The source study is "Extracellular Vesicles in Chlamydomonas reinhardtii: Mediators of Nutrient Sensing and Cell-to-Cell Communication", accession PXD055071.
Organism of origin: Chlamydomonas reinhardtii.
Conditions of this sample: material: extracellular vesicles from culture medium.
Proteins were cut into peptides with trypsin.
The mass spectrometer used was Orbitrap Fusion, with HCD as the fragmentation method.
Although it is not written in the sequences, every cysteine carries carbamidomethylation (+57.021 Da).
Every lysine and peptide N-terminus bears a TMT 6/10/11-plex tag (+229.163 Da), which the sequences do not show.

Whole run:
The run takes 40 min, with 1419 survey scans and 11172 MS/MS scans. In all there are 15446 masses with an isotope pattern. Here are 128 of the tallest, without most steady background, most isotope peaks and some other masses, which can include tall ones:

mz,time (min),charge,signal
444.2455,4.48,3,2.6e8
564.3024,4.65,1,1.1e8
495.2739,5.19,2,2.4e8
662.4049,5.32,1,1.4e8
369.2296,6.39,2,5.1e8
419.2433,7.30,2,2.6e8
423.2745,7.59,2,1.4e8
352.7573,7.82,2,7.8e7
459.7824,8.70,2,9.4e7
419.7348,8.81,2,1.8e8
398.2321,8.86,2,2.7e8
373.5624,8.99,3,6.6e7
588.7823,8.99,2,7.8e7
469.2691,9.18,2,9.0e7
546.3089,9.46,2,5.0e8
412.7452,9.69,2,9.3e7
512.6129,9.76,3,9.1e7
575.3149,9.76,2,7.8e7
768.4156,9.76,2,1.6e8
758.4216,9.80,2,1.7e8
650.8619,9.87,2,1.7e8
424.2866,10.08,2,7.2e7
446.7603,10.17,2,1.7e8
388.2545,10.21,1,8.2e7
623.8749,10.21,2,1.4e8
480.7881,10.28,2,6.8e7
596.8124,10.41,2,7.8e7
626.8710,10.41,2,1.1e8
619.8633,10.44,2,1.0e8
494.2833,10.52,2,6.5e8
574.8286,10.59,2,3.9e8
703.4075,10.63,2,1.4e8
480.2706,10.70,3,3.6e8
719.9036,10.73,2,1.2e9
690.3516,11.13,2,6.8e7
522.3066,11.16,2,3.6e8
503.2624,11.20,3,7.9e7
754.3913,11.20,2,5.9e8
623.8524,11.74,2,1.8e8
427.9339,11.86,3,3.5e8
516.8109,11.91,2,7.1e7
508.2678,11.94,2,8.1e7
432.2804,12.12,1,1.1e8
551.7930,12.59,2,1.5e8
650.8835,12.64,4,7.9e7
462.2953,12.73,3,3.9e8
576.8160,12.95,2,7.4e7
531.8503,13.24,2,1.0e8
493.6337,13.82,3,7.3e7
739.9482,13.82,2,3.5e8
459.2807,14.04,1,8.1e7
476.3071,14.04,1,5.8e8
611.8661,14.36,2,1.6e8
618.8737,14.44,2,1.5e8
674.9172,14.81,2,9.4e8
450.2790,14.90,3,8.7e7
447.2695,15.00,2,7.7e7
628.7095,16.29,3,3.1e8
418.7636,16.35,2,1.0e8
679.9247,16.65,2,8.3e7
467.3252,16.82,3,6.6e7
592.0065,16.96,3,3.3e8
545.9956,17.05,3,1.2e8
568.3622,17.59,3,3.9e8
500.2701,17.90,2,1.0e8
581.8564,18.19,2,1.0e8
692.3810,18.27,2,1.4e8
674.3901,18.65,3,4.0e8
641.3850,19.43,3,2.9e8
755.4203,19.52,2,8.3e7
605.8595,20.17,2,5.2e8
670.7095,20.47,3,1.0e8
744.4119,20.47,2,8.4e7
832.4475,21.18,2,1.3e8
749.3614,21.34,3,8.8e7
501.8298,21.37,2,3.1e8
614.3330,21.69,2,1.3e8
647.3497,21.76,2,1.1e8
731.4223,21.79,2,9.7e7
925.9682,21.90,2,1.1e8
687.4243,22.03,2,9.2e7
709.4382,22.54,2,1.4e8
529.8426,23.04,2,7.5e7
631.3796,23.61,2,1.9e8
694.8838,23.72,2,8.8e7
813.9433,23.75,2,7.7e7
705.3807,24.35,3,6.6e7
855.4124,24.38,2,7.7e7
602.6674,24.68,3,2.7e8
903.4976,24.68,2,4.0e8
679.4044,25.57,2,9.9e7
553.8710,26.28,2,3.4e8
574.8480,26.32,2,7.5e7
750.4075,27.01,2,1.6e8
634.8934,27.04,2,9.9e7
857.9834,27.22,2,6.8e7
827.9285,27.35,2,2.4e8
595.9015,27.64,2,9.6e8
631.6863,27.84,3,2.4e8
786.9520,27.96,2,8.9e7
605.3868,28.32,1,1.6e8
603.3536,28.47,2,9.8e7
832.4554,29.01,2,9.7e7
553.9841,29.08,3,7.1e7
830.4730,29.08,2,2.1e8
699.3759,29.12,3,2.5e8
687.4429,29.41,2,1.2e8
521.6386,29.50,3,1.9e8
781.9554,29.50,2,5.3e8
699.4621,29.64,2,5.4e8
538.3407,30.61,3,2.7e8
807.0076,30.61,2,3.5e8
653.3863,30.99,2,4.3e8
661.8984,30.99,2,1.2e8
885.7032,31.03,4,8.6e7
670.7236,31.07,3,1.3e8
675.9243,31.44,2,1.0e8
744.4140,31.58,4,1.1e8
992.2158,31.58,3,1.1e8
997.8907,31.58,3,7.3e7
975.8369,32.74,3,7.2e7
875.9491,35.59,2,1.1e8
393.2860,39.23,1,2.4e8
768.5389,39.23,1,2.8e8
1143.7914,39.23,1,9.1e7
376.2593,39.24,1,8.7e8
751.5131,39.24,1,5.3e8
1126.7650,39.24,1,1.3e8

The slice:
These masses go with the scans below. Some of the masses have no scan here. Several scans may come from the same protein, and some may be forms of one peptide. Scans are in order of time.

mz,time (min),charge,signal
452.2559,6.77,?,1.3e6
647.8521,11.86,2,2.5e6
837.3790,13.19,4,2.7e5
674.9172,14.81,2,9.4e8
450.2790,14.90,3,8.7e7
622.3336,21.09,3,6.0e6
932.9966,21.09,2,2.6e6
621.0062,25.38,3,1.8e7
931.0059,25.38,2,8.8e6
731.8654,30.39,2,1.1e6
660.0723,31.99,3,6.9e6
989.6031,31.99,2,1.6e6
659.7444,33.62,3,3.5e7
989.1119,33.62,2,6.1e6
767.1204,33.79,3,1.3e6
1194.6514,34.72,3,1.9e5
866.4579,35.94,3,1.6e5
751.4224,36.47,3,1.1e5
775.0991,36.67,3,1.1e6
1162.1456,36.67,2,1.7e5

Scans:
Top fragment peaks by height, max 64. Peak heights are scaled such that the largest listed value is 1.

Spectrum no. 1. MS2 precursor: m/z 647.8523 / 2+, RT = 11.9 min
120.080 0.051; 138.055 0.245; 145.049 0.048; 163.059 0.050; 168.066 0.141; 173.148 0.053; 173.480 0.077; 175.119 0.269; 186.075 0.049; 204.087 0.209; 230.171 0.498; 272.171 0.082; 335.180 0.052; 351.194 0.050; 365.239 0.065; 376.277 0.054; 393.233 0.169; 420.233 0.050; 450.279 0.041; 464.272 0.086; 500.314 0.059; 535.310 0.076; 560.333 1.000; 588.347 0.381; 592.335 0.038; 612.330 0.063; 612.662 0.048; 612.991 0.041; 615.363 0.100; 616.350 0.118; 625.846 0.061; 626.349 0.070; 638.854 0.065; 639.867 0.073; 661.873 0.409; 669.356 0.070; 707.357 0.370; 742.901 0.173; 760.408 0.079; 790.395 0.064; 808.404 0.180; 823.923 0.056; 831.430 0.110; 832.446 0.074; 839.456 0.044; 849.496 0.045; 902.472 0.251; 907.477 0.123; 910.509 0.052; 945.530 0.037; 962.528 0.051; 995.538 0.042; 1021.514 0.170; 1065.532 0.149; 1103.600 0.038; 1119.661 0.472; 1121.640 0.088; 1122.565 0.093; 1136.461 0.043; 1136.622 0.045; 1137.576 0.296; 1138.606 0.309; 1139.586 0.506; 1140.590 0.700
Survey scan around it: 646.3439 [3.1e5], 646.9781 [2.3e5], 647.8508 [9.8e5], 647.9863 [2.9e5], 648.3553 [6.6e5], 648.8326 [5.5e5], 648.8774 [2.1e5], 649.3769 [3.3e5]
Peak assignments: 175.119 y1 | 588.347 y5 | 760.408 y7 | 831.430 y8 | 902.472 y9 | 393.233 b1 | 464.272 b2 | 535.310 b3 | 592.335 b4 | 707.357 b5 | 808.404 b6 | 907.477 b7 | 1021.514 b8 | 790.395 b6-H2O | 365.239 a1 | 638.854 precursor-H2O++ | 230.171 intact tag
Peptide candidates:
- YAAGDTVNVR - near certain
Source protein: Uncharacterized protein (CHLRE_09g392867v5, A0A2K3DCH9)

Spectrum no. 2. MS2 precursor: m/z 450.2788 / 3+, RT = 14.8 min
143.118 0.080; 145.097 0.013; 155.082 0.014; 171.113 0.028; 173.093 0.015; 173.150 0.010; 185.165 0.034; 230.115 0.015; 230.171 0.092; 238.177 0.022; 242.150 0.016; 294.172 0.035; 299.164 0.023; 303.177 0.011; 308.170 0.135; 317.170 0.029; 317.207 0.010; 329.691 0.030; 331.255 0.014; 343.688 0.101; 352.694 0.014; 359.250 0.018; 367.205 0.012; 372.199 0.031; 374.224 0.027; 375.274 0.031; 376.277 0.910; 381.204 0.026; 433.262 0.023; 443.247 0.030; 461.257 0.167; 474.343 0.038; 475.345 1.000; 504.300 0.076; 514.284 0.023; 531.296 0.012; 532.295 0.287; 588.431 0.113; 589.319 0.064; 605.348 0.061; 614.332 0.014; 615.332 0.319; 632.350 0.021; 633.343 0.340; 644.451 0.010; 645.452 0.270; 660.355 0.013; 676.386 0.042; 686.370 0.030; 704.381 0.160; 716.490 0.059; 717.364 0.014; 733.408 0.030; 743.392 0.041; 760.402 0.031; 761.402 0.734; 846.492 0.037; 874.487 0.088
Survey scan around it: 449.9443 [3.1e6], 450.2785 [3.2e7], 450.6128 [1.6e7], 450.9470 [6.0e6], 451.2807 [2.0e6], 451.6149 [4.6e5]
Peak assignments: 376.277 y1 | 475.345 y2 | 238.177 y2++ | 588.431 y3 | 645.452 y4 | 716.490 y5 | 317.207 b1 | 374.224 b2 | 461.257 b3 | 532.295 b4 | 633.343 b5 | 704.381 b6 | 761.402 b7 | 874.487 b8 | 359.250 y1-NH3 | 443.247 b3-H2O | 514.284 b4-H2O | 615.332 b5-H2O | 686.370 b6-H2O | 743.392 b7-H2O | 433.262 a3 | 504.300 a4 | 605.348 a5 | 676.386 a6 | 733.408 a7 | 846.492 a8 | 143.118 internal GL-CO | 145.097 internal AT-CO | 155.082 internal AT-H2O | 171.113 internal GL | 173.093 internal AT | 230.115 internal TAG | 242.150 internal AGL | 230.171 intact tag
Peptide candidates:
- SGSATAGLVK - near certain
Source protein: Uncharacterized protein (CHLRE_09g392867v5, A0A2K3DCH9)

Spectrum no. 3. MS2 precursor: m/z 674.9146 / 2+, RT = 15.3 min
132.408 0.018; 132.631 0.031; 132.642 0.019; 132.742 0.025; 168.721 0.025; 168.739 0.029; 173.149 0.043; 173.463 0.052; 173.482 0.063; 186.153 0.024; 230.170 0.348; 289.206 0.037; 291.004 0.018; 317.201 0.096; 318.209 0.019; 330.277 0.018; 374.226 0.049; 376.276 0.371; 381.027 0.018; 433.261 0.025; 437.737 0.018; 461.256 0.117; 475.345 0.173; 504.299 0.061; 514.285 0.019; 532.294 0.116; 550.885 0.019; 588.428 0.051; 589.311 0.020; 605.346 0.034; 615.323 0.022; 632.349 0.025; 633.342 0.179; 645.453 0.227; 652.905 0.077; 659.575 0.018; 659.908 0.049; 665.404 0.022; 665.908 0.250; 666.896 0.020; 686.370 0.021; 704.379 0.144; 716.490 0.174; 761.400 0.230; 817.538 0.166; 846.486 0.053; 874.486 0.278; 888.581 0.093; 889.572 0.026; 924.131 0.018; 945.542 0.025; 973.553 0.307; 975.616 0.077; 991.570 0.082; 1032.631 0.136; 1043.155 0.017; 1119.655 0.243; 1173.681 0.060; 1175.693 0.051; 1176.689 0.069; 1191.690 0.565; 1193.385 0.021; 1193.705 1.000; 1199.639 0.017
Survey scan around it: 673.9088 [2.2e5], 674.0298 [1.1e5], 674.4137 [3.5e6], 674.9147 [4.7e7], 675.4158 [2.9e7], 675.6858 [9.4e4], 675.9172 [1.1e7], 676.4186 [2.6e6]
Same neutral mass as scan 2, in a different charge state and at about the same time. The peaks in common include scan 2's b6, b7, b8, y1, y2, y3, y4 and y5.
Peak assignments: 376.276 y1 | 475.345 y2 | 588.428 y3 | 645.453 y4 | 716.490 y5 | 817.538 y6 | 888.581 y7 | 975.616 y8 | 1032.631 y9 | 317.201 b1 | 374.226 b2 | 461.256 b3 | 532.294 b4 | 633.342 b5 | 704.379 b6 | 761.400 b7 | 874.486 b8 | 973.553 b9 | 514.285 b4-H2O | 615.323 b5-H2O | 686.370 b6-H2O | 289.206 a1 | 433.261 a3 | 504.299 a4 | 605.346 a5 | 846.486 a8 | 665.908 precursor-H2O++ | 230.170 intact tag
Peptide candidates:
- SGSATAGLVK - near certain
Source protein: Uncharacterized protein (CHLRE_09g392867v5, A0A2K3DCH9)

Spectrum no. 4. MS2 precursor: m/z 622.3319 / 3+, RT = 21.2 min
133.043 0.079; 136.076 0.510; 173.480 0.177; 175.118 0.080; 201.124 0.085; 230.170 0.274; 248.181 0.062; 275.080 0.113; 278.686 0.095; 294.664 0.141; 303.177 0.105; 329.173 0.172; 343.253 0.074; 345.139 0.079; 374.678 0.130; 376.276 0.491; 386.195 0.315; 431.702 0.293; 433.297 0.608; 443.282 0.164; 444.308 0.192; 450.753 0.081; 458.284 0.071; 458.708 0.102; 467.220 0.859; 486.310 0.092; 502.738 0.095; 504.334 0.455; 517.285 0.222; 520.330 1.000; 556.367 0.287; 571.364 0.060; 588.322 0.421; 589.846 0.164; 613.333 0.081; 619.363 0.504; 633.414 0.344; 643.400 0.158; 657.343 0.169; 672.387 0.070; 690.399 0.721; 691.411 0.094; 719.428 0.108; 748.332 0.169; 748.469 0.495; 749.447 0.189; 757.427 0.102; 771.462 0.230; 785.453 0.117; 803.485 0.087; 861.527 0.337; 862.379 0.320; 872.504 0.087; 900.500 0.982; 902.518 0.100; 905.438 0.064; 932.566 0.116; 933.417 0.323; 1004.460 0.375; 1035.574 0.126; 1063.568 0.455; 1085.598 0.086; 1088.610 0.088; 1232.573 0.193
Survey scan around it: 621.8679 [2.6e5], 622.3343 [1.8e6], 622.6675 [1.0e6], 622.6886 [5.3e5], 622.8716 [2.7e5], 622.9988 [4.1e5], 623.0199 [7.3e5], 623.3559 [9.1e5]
Peak assignments: 376.276 y1 | 433.297 y2 | 520.330 y3 | 633.414 y4 | 861.527 y6 | 932.566 y7 | 517.285 b3 | 588.322 b4 | 862.379 b6 | 933.417 b7 | 1004.460 b8 | 1232.573 b10 | 905.438 a7 | 133.043 Imm-C(cam) | 230.170 intact tag
Peptide candidates:
- TADACNAALDLSGK - near certain
Source protein: Uncharacterized protein (CHLRE_09g392867v5, A0A2K3DCH9)

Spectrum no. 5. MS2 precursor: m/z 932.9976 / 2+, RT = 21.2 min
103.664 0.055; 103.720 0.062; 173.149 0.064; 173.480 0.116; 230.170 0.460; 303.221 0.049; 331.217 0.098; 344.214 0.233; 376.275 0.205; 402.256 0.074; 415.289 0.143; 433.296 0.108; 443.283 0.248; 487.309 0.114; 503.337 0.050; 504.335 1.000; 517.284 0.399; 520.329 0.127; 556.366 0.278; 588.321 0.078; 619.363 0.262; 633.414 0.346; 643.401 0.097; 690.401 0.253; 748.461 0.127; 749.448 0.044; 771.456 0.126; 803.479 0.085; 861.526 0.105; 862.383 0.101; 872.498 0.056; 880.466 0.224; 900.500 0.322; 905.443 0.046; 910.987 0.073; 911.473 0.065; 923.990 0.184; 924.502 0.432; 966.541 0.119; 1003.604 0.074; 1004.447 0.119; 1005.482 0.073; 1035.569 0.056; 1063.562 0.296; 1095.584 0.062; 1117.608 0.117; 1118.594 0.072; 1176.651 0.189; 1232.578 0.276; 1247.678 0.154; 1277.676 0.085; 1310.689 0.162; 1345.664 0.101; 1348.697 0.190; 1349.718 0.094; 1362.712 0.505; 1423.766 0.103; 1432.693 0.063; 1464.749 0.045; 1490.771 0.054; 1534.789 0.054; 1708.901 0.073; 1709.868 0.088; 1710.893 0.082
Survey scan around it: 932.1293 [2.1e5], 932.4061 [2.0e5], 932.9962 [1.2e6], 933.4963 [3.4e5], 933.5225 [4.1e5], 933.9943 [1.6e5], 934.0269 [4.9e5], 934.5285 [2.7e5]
The same neutral mass as scan 4, in a different charge state and at about the same time. Recurring here: that scan's b4, b6, b10, y1, y2, y3, y4 and y6.
Peak assignments: 376.275 y1 | 433.296 y2 | 520.329 y3 | 633.414 y4 | 861.526 y6 | 1003.604 y8 | 1277.676 y10 | 1348.697 y11 | 1534.789 y13 | 331.217 b1 | 402.256 b2 | 517.284 b3 | 588.321 b4 | 862.383 b6 | 1232.578 b10 | 1345.664 b11 | 1432.693 b12 | 415.289 y2-H2O | 303.221 a1 | 923.990 precursor-H2O++ | 230.170 intact tag
Peptide candidates:
- TADACNAALDLSGK - near certain
Source protein: Uncharacterized protein (CHLRE_09g392867v5, A0A2K3DCH9)

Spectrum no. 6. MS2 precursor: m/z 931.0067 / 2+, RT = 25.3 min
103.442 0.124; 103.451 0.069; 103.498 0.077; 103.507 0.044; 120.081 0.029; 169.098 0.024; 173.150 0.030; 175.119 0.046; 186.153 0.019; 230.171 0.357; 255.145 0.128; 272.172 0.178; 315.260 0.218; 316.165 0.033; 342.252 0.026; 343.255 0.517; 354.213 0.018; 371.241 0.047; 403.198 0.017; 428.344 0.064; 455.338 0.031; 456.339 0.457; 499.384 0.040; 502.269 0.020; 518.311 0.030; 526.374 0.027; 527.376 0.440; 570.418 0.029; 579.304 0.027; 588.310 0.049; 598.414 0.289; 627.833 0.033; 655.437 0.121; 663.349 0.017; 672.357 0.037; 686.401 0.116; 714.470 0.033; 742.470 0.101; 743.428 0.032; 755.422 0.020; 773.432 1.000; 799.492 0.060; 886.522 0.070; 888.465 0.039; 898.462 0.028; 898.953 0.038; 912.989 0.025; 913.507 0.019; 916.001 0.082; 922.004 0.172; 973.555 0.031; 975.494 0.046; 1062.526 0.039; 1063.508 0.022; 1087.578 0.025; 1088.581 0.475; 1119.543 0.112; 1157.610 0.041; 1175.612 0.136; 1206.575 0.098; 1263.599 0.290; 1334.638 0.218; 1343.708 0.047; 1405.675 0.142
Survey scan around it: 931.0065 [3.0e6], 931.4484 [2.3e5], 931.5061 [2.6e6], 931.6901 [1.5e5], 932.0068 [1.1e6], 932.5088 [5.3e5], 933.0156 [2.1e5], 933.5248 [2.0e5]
Peak assignments: 175.119 y1 | 272.172 y2 | 371.241 y3 | 518.311 y4 | 686.401 y6 | 773.432 y7 | 888.465 y8 | 975.494 y9 | 1062.526 y10 | 1119.543 y11 | 1206.575 y12 | 1263.599 y13 | 1334.638 y14 | 1405.675 y15 | 343.255 b1 | 456.339 b2 | 527.376 b3 | 598.414 b4 | 655.437 b5 | 742.470 b6 | 799.492 b7 | 886.522 b8 | 973.555 b9 | 1088.581 b10 | 1175.612 b11 | 1343.708 b13 | 255.145 y2-NH3 | 354.213 y3-NH3 | 755.422 y7-H2O | 1157.610 b11-H2O | 315.260 a1 | 428.344 a2 | 499.384 a3 | 570.418 a4 | 714.470 a6 | 922.004 precursor-H2O++ | 169.098 internal PA | 316.165 internal PAF | 403.198 internal SPAF | 120.081 Imm-F | 230.171 intact tag
Peptide candidates:
- LLAAGSGSSDSPAFVPR - near certain
Source protein: Uncharacterized protein (CHLRE_09g392867v5, A0A2K3DCH9)

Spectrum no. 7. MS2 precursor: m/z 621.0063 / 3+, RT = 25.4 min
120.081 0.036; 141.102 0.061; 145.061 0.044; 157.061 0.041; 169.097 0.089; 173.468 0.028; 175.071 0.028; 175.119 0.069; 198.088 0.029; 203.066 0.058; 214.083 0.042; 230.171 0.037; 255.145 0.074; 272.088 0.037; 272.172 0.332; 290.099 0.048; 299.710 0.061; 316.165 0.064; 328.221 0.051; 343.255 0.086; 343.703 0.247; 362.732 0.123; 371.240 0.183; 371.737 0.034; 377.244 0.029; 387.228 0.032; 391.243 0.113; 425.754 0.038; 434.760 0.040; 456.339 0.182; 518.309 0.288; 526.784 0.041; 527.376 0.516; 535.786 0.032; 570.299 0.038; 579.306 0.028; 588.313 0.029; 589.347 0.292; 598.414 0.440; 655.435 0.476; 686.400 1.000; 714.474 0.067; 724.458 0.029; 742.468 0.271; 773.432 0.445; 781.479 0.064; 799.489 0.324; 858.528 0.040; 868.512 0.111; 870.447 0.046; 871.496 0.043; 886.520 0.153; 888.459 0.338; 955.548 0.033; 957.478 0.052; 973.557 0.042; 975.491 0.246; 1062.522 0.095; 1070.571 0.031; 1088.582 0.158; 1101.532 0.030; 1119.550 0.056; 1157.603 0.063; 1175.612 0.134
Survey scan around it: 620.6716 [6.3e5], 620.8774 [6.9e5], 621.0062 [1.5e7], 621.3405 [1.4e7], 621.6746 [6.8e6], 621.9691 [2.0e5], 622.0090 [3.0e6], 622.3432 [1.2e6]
The same neutral mass as scan 6, in a different charge state and at about the same time. The peaks in common include scan 6's y3, y4, y6, y7, y8, y9, y10 and y11.
Peak assignments: 175.119 y1 | 272.172 y2 | 371.240 y3 | 518.309 y4 | 589.347 y5 | 686.400 y6 | 343.703 y6++ | 773.432 y7 | 888.459 y8 | 975.491 y9 | 1062.522 y10 | 1119.550 y11 | 343.255 b1 | 456.339 b2 | 527.376 b3 | 598.414 b4 | 655.435 b5 | 742.468 b6 | 799.489 b7 | 886.520 b8 | 973.557 b9 | 1088.582 b10 | 1175.612 b11 | 255.145 y2-NH3 | 870.447 y8-H2O | 957.478 y9-H2O | 1101.532 y11-H2O | 724.458 b6-H2O | 781.479 b7-H2O | 868.512 b8-H2O | 955.548 b9-H2O | 1070.571 b10-H2O | 1157.603 b11-H2O | 714.474 a6 | 858.528 a8 | 141.102 internal PA-CO | 145.061 internal GS | 157.061 internal SS-H2O | 169.097 internal PA | 175.071 internal SS | 203.066 internal SD | 272.088 internal SSD-H2O | 290.099 internal SSD | 316.165 internal PAF | 120.081 Imm-F | 230.171 intact tag
Peptide candidates:
- LLAAGSGSSDSPAFVPR - near certain
Source protein: Uncharacterized protein (CHLRE_09g392867v5, A0A2K3DCH9)

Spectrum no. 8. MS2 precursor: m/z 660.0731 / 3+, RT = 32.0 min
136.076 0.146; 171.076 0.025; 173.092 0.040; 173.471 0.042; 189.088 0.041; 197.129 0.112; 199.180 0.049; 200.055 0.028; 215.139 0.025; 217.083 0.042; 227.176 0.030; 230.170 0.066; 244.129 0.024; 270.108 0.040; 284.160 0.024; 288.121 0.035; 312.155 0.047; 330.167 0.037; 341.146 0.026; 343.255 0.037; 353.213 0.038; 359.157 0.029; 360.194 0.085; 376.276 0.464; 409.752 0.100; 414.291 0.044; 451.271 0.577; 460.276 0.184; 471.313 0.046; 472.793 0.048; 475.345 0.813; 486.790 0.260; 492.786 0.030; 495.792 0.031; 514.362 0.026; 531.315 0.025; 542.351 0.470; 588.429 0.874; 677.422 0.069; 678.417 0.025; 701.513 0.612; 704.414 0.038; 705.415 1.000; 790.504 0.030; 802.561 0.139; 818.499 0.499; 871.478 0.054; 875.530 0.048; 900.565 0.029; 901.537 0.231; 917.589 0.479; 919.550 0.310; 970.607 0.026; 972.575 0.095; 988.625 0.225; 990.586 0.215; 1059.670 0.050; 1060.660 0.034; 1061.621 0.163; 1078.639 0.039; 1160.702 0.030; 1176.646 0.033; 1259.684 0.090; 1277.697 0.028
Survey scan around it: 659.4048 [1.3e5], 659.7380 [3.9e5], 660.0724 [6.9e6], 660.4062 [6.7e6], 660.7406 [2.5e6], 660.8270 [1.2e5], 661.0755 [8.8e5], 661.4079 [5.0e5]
Peak assignments: 376.276 y1 | 475.345 y2 | 588.429 y3 | 701.513 y4 | 802.561 y5 | 917.589 y6 | 988.625 y7 | 1059.670 y8 | 1160.702 y9 | 343.255 b1 | 414.291 b2 | 471.313 b3 | 542.351 b4 | 705.415 b5 | 818.499 b6 | 919.550 b7 | 990.586 b8 | 1061.621 b9 | 1176.646 b10 | 1277.697 b11 | 900.565 y6-NH3 | 970.607 y7-H2O | 901.537 b7-H2O | 972.575 b8-H2O | 1259.684 b11-H2O | 677.422 a5 | 790.504 a6 | 173.092 internal TA | 189.088 internal N[Deamidated]T-CO | 197.129 internal LT-H2O | 199.180 internal II-CO | 215.139 internal LT | 217.083 internal N[Deamidated]T | 227.176 internal II | 244.129 internal TAA | 270.108 internal AN[Deamidated]T-H2O | 288.121 internal AN[Deamidated]T | 312.155 internal N[Deamidated]TI-H2O | 330.167 internal N[Deamidated]TI | 359.157 internal TAAN[Deamidated] | 136.076 Imm-Y | 230.170 intact tag
Peptide candidates:
- LAGAYLTAAN[Deamidated]TIIVK - near certain
Source protein: Uncharacterized protein (CHLRE_09g392867v5, A0A2K3DCH9)

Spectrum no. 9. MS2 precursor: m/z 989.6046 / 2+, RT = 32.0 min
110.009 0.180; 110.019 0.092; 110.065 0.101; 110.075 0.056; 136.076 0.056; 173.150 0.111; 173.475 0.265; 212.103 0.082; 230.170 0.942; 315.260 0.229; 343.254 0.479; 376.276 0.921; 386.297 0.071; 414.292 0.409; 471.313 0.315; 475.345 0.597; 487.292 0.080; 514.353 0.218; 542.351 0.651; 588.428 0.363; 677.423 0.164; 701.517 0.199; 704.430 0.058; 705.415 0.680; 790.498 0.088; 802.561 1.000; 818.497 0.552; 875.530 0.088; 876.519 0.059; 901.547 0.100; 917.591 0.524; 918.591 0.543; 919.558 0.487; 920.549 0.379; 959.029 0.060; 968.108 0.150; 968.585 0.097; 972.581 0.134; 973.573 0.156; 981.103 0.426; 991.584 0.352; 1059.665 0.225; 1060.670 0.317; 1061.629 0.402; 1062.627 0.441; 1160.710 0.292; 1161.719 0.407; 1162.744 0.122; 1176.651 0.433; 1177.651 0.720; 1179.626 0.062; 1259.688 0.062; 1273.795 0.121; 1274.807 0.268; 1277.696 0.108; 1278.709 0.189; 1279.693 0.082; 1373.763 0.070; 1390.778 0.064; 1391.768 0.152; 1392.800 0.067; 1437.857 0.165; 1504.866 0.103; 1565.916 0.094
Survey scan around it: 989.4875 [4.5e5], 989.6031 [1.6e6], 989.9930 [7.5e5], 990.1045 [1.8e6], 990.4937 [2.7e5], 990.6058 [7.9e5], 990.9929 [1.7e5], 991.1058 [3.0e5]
Same neutral mass as scan 8, in a different charge state and at about the same time. Recurring here: scan 8's y1, y2, y3, y4, y5, y6, y8 and y9.
Peak assignments: 376.276 y1 | 475.345 y2 | 588.428 y3 | 701.517 y4 | 802.561 y5 | 917.591 y6 | 1059.665 y8 | 1160.710 y9 | 1273.795 y10 | 343.254 b1 | 414.292 b2 | 471.313 b3 | 542.351 b4 | 705.415 b5 | 818.497 b6 | 1061.629 b9 | 1176.651 b10 | 1277.696 b11 | 1390.778 b12 | 972.581 b8-H2O | 1259.688 b11-H2O | 1373.763 b12-NH3 | 315.260 a1 | 386.297 a2 | 514.353 a4 | 677.423 a5 | 136.076 Imm-Y | 230.170 intact tag | 918.591 y6 13C | 1062.627 b9 13C | 1161.719 y9 13C
Peptide candidates:
- LAGAYLTAAN[Deamidated]TIIVK - near certain
Source protein: Uncharacterized protein (CHLRE_09g392867v5, A0A2K3DCH9)

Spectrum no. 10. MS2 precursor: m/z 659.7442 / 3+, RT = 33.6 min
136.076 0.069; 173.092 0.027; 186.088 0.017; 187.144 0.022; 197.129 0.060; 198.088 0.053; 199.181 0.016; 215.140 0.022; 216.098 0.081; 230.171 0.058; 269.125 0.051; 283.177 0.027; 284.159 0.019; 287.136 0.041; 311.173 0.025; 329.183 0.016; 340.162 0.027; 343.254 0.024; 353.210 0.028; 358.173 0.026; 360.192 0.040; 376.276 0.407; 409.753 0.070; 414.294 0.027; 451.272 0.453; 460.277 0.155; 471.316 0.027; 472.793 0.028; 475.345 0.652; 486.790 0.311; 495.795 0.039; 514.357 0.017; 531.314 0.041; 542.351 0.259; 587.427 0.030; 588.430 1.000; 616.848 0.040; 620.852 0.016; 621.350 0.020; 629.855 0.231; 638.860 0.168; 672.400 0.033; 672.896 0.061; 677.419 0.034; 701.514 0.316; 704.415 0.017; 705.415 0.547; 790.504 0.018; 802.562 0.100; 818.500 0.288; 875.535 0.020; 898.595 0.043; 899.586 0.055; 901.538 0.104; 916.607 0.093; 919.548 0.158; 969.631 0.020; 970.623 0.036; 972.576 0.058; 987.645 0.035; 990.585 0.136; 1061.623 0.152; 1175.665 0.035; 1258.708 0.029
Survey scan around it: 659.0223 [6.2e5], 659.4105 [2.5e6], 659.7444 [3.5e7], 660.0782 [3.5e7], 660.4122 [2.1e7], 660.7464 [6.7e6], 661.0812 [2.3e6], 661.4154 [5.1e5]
Against scan 9, this peptide measures about 0.98 Da lighter. Recurring here: that scan's b5, b6, b9, y1, y2, y3, y4 and y5. Moved by the same mass: that scan's b10 to 1175.665, y6 to 916.607.
Peak assignments: 376.276 y1 | 475.345 y2 | 588.430 y3 | 701.514 y4 | 802.562 y5 | 916.607 y6 | 987.645 y7 | 343.254 b1 | 414.294 b2 | 471.316 b3 | 542.351 b4 | 705.415 b5 | 818.500 b6 | 919.548 b7 | 990.585 b8 | 1061.623 b9 | 1175.665 b10 | 898.595 y6-H2O | 899.586 y6-NH3 | 969.631 y7-H2O | 970.623 y7-NH3 | 901.538 b7-H2O | 972.576 b8-H2O | 1258.708 b11-H2O | 514.357 a4 | 677.419 a5 | 790.504 a6 | 173.092 internal TA | 186.088 internal AN | 187.144 internal LT-CO | 197.129 internal LT-H2O | 198.088 internal NT-H2O | 215.140 internal LT | 216.098 internal NT | 269.125 internal ANT-H2O | 287.136 internal ANT | 311.173 internal NTI-H2O | 329.183 internal NTI | 358.173 internal TAAN | 136.076 Imm-Y | 230.171 intact tag
Peptide candidates:
- LAGAYLTAANTIIVK - near certain
Source protein: Uncharacterized protein (CHLRE_09g392867v5, A0A2K3DCH9)

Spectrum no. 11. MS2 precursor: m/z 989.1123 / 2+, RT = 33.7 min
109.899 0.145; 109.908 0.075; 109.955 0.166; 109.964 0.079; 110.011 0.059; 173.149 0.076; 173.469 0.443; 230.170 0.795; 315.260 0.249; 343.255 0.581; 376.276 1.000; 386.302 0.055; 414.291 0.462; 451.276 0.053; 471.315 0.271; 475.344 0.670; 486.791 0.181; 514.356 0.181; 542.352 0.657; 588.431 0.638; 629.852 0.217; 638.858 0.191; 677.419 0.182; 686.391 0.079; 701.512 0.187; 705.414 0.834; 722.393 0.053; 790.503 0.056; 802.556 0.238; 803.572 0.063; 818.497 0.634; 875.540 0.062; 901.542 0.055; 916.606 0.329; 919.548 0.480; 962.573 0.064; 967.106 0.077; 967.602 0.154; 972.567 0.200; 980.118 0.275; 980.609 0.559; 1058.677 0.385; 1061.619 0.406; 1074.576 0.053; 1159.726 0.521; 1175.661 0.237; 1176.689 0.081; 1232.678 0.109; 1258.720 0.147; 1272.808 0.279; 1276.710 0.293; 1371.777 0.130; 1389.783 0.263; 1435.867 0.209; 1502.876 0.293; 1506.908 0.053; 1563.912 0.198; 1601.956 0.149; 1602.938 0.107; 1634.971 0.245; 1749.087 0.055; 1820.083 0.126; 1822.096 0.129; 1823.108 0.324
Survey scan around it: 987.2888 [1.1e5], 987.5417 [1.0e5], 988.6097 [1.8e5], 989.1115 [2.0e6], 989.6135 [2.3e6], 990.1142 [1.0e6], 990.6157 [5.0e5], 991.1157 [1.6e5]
The same neutral mass as scan 10, in a different charge state and at about the same time. Shared peaks include that scan's b9, b10, y1, y2, y3, y4, y5 and y6.
Peak assignments: 376.276 y1 | 475.344 y2 | 588.431 y3 | 701.512 y4 | 802.556 y5 | 916.606 y6 | 1058.677 y8 | 1159.726 y9 | 1272.808 y10 | 1435.867 y11 | 1506.908 y12 | 1634.971 y14 | 343.255 b1 | 414.291 b2 | 471.315 b3 | 542.352 b4 | 705.414 b5 | 818.497 b6 | 919.548 b7 | 1061.619 b9 | 1175.661 b10 | 1276.710 b11 | 1389.783 b12 | 1502.876 b13 | 1601.956 b14 | 901.542 b7-H2O | 972.567 b8-H2O | 1371.777 b12-H2O | 315.260 a1 | 514.356 a4 | 677.419 a5 | 790.503 a6 | 230.170 intact tag
Peptide candidates:
- LAGAYLTAANTIIVK - near certain
Source protein: Uncharacterized protein (CHLRE_09g392867v5, A0A2K3DCH9)

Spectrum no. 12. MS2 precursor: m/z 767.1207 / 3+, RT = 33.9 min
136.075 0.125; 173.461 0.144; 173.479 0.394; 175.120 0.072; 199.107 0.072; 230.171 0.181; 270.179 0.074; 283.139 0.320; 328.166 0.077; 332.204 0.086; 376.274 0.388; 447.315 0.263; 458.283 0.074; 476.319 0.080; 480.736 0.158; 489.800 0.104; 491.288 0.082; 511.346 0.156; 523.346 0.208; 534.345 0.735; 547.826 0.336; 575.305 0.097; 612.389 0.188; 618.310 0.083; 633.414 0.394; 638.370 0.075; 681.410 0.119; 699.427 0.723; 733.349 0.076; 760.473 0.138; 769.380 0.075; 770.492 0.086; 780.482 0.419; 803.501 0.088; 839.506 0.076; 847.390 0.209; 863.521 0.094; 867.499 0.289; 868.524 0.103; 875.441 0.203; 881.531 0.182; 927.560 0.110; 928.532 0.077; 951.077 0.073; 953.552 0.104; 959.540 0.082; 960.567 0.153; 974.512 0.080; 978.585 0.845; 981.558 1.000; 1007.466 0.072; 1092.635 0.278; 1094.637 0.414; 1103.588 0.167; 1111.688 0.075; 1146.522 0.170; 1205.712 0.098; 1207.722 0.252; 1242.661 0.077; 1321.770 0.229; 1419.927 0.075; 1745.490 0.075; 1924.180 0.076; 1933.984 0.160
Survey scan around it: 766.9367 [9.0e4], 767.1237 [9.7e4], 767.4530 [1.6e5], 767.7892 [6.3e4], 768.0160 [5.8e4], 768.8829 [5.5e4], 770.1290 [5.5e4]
Peak assignments: 376.274 y1 | 447.315 y2 | 534.345 y3 | 633.414 y4 | 780.482 y5 | 881.531 y6 | 978.585 y7 | 489.800 y7++ | 1092.635 y8 | 1205.712 y9 | 511.346 b3 | 612.389 b4 | 699.427 b5 | 981.558 b8 | 1094.637 b9 | 1207.722 b10 | 1321.770 b11 | 863.521 y6-H2O | 960.567 y7-H2O | 681.410 b5-H2O | 199.107 internal PT | 283.139 internal PAN | 230.171 intact tag
Peptide candidates:
- PLATSPANILNPTFVSAK - near certain
Source protein: Uncharacterized protein (CHLRE_09g392867v5, A0A2K3DCH9)

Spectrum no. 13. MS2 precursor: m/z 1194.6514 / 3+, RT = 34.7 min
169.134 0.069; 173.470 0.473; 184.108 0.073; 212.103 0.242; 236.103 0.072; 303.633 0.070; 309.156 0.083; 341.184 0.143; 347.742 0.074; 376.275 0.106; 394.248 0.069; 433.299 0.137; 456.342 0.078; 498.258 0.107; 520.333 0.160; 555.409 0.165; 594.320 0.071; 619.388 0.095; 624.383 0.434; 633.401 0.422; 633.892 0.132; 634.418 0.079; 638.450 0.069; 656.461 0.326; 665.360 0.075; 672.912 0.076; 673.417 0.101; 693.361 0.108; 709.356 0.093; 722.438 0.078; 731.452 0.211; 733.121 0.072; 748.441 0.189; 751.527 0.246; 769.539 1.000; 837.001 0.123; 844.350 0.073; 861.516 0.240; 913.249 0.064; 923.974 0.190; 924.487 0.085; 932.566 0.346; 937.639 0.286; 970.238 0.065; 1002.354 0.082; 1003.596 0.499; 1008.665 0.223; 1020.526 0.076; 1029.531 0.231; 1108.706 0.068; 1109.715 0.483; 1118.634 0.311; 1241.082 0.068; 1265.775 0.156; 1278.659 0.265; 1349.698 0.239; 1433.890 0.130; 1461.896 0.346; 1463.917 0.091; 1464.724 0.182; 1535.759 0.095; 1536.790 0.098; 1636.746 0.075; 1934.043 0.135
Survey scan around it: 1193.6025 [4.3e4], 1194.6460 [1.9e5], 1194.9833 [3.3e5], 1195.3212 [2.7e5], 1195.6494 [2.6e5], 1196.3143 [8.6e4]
Against scan 5, the neutral mass is about 1716.95 Da heavier. Recurring here: that scan's y1, y2, y3, y4, y6 and y8.
Peak assignments: 376.275 y1 | 433.299 y2 | 520.333 y3 | 633.401 y4 | 748.441 y5 | 861.516 y6 | 932.566 y7 | 1003.596 y8 | 456.342 b2 | 555.409 b3 | 656.461 b4 | 769.539 b5 | 937.639 b7 | 1008.665 b8 | 1020.526 y18-NH3++ | 1278.659 y23-H2O++ | 1349.698 y25-H2O++ | 638.450 b4-H2O | 751.527 b5-H2O | 1265.775 b11-CH4SO | 1461.896 b13-CH4SO | 184.108 internal PN-CO | 212.103 internal PN | 309.156 internal PNP | 498.258 internal PLTAD
Peptide candidates:
- LLVTLPAAM[Oxidation]SSPVPNPLTADACNAALDLSGK - very likely
Source protein: Uncharacterized protein (CHLRE_09g392867v5, A0A2K3DCH9)

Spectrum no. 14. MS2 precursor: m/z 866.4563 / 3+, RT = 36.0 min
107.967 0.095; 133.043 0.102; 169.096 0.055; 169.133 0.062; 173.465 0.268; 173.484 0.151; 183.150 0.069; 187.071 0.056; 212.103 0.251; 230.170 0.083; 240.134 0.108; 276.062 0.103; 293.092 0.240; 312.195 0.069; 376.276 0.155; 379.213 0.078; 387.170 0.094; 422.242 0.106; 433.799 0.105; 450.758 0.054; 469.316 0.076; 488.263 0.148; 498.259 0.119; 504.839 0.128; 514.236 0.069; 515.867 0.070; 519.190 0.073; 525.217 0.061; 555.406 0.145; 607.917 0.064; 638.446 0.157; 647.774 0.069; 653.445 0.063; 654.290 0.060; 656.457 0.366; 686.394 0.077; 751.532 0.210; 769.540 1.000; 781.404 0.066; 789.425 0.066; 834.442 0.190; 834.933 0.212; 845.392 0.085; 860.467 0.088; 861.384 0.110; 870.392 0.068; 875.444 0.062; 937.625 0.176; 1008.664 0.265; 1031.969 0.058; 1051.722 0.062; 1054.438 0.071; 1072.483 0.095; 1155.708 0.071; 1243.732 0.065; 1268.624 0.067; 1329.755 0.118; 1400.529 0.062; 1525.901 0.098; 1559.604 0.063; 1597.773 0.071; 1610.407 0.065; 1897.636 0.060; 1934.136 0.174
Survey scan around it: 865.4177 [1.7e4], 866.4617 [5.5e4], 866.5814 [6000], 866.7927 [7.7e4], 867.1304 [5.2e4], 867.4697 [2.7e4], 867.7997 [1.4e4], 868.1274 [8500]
Compared with scan 13, the neutral mass is about 984.59 Da lighter. Shared peaks include that scan's b3, b4, b5, b7 and b8.
Peak assignments: 293.092 y2 | 861.384 y8 | 1072.483 y10 | 555.406 b3 | 656.457 b4 | 769.540 b5 | 937.625 b7 | 1008.664 b8 | 1155.708 b9 | 1329.755 b11 | 1525.901 b13 | 276.062 y2-NH3 | 638.446 b4-H2O | 751.532 b5-H2O | 860.467 precursor-H2O+++ | 169.096 internal PA | 187.071 internal AD | 212.103 internal PN | 240.134 internal PAA | 312.195 internal TLP | 387.170 internal PAAM[Oxidation] | 422.242 internal PNPL | 498.259 internal PLTAD | 133.043 Imm-C(cam) | 230.170 intact tag
Peptide candidates:
- LLVTLPAAM[Oxidation]SSPVPNPLTADACN - very likely
Source protein: Uncharacterized protein (CHLRE_09g392867v5, A0A2K3DCH9)

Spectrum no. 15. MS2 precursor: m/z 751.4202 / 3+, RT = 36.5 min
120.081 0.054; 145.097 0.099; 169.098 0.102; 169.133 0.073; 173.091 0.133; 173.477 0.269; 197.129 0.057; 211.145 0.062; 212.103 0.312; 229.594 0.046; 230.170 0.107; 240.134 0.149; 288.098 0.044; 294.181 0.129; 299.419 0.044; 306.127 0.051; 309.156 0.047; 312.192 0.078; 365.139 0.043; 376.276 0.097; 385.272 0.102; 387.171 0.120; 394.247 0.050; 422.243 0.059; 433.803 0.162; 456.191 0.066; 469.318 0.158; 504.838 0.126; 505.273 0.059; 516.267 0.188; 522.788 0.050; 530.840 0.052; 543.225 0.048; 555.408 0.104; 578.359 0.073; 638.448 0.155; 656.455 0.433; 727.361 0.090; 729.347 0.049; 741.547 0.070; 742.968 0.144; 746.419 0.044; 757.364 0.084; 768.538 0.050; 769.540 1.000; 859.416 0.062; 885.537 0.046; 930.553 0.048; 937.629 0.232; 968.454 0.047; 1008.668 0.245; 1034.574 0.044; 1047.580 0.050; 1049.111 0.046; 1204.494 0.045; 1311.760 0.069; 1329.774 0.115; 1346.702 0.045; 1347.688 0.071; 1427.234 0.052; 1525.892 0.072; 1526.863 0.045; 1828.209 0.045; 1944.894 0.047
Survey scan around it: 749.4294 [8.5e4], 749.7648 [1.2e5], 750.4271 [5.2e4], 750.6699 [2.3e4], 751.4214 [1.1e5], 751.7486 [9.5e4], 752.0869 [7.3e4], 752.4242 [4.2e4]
Relative to scan 14, this peptide measures about 345.11 Da lighter. Recurring here: that scan's b3, b4, b5, b7, b8, b11 and b13. Shifted by that mass: that scan's y8 to 516.267 (y5 here), y10 to 727.361 (y7 here).
Peak assignments: 306.127 y3 | 516.267 y5 | 727.361 y7 | 555.408 b3 | 656.455 b4 | 769.540 b5 | 937.629 b7 | 1008.668 b8 | 1329.774 b11 | 1525.892 b13 | 638.448 b4-H2O | 1311.760 b11-H2O | 741.547 a5 | 240.134 internal PAA | 294.181 internal PVP | 309.156 internal PNP | 312.192 internal TLP | 387.171 internal PAAM[Oxidation] | 422.243 internal PNPL | 230.170 intact tag
Peptide candidates:
- LLVTLPAAM[Oxidation]SSPVPNPLTAD - very likely
Source protein: Uncharacterized protein (CHLRE_09g392867v5, A0A2K3DCH9)

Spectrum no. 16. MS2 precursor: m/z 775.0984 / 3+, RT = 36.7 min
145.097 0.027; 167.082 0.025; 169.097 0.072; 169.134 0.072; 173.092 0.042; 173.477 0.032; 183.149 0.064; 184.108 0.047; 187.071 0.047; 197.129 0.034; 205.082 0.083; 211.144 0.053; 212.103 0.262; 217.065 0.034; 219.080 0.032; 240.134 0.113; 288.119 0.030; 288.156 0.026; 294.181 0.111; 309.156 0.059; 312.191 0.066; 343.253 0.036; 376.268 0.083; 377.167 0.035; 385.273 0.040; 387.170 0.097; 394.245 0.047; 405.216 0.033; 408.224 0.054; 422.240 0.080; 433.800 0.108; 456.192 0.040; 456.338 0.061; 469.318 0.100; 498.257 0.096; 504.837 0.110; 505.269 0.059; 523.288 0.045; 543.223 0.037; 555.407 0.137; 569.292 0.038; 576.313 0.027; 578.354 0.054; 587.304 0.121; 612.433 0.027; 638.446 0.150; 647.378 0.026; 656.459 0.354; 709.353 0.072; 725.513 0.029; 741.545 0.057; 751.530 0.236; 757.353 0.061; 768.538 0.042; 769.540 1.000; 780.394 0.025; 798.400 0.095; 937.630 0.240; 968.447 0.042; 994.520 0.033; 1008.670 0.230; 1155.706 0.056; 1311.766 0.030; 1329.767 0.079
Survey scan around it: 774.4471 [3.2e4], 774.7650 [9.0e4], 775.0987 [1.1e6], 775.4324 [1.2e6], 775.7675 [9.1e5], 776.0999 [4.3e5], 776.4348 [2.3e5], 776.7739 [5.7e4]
Compared with scan 15, the neutral mass is about 71.03 Da heavier. The peaks in common include scan 15's b3, b4, b5, b7, b8 and b11. Shifted by that mass: that scan's y3 to 377.167 (y4 here), y5 to 587.304 (y6 here), y7 to 798.400 (y8 here).
Peak assignments: 205.082 y2 | 377.167 y4 | 587.304 y6 | 798.400 y8 | 994.520 y10 | 343.253 b1 | 456.338 b2 | 555.407 b3 | 656.459 b4 | 769.540 b5 | 937.630 b7 | 1008.670 b8 | 1155.706 b9 | 1329.767 b11 | 187.071 y2-H2O | 569.292 y6-H2O | 780.394 y8-H2O | 638.446 b4-H2O | 751.530 b5-H2O | 1311.766 b11-H2O | 741.545 a5 | 145.097 internal TA-CO | 169.097 internal PA | 169.134 internal PV-CO | 173.092 internal TA | 183.149 internal LP-CO | 184.108 internal PN-CO | 197.129 internal PV | 211.144 internal LP | 212.103 internal PN | 219.080 internal AM[Oxidation] | 240.134 internal PAA | 288.119 internal TAD | 294.181 internal PVP | 309.156 internal PNP | 312.191 internal TLP | 387.170 internal PAAM[Oxidation] | 408.224 internal PVPN | 422.240 internal PNPL | 498.257 internal PLTAD | 523.288 internal PNPLT
Peptide candidates:
- LLVTLPAAM[Oxidation]SSPVPNPLTADA - near certain
Source protein: Uncharacterized protein (CHLRE_09g392867v5, A0A2K3DCH9)

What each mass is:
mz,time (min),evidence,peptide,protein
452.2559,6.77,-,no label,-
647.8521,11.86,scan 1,YAAGDTVNVR,Uncharacterized protein (A0A2K3DCH9)
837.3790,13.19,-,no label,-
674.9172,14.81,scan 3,SGSATAGLVK,Uncharacterized protein (A0A2K3DCH9)
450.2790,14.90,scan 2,SGSATAGLVK,Uncharacterized protein (A0A2K3DCH9)
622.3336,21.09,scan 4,TADACNAALDLSGK,Uncharacterized protein (A0A2K3DCH9)
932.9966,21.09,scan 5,TADACNAALDLSGK,Uncharacterized protein (A0A2K3DCH9)
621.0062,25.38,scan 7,LLAAGSGSSDSPAFVPR,Uncharacterized protein (A0A2K3DCH9)
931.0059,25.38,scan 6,LLAAGSGSSDSPAFVPR,Uncharacterized protein (A0A2K3DCH9)
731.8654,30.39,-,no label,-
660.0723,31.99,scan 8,LAGAYLTAAN[Deamidated]TIIVK,Uncharacterized protein (A0A2K3DCH9)
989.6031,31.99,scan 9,LAGAYLTAAN[Deamidated]TIIVK,Uncharacterized protein (A0A2K3DCH9)
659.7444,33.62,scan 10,LAGAYLTAANTIIVK,Uncharacterized protein (A0A2K3DCH9)
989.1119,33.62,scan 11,LAGAYLTAANTIIVK,Uncharacterized protein (A0A2K3DCH9)
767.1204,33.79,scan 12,PLATSPANILNPTFVSAK,Uncharacterized protein (A0A2K3DCH9)
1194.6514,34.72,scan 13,LLVTLPAAM[Oxidation]SSPVPNPLTADACNAALDLSGK,Uncharacterized protein (A0A2K3DCH9)
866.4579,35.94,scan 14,LLVTLPAAM[Oxidation]SSPVPNPLTADACN,Uncharacterized protein (A0A2K3DCH9)
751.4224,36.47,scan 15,LLVTLPAAM[Oxidation]SSPVPNPLTAD,Uncharacterized protein (A0A2K3DCH9)
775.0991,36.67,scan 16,LLVTLPAAM[Oxidation]SSPVPNPLTADA,Uncharacterized protein (A0A2K3DCH9)
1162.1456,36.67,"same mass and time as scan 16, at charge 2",LLVTLPAAM[Oxidation]SSPVPNPLTADA,Uncharacterized protein (A0A2K3DCH9)

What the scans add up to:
- Scans 1, 2, 3, 4, 5, 6, 7, 8, 9, 10, 11, 12, 13, 14, 15 and 16: 10 peptides of Uncharacterized protein (CHLRE_09g392867v5, A0A2K3DCH9). These scans cover residues 366-375, 701-717, 728-742, 939-969, 1019-1036 and 1056-1065 of its 4389 residues.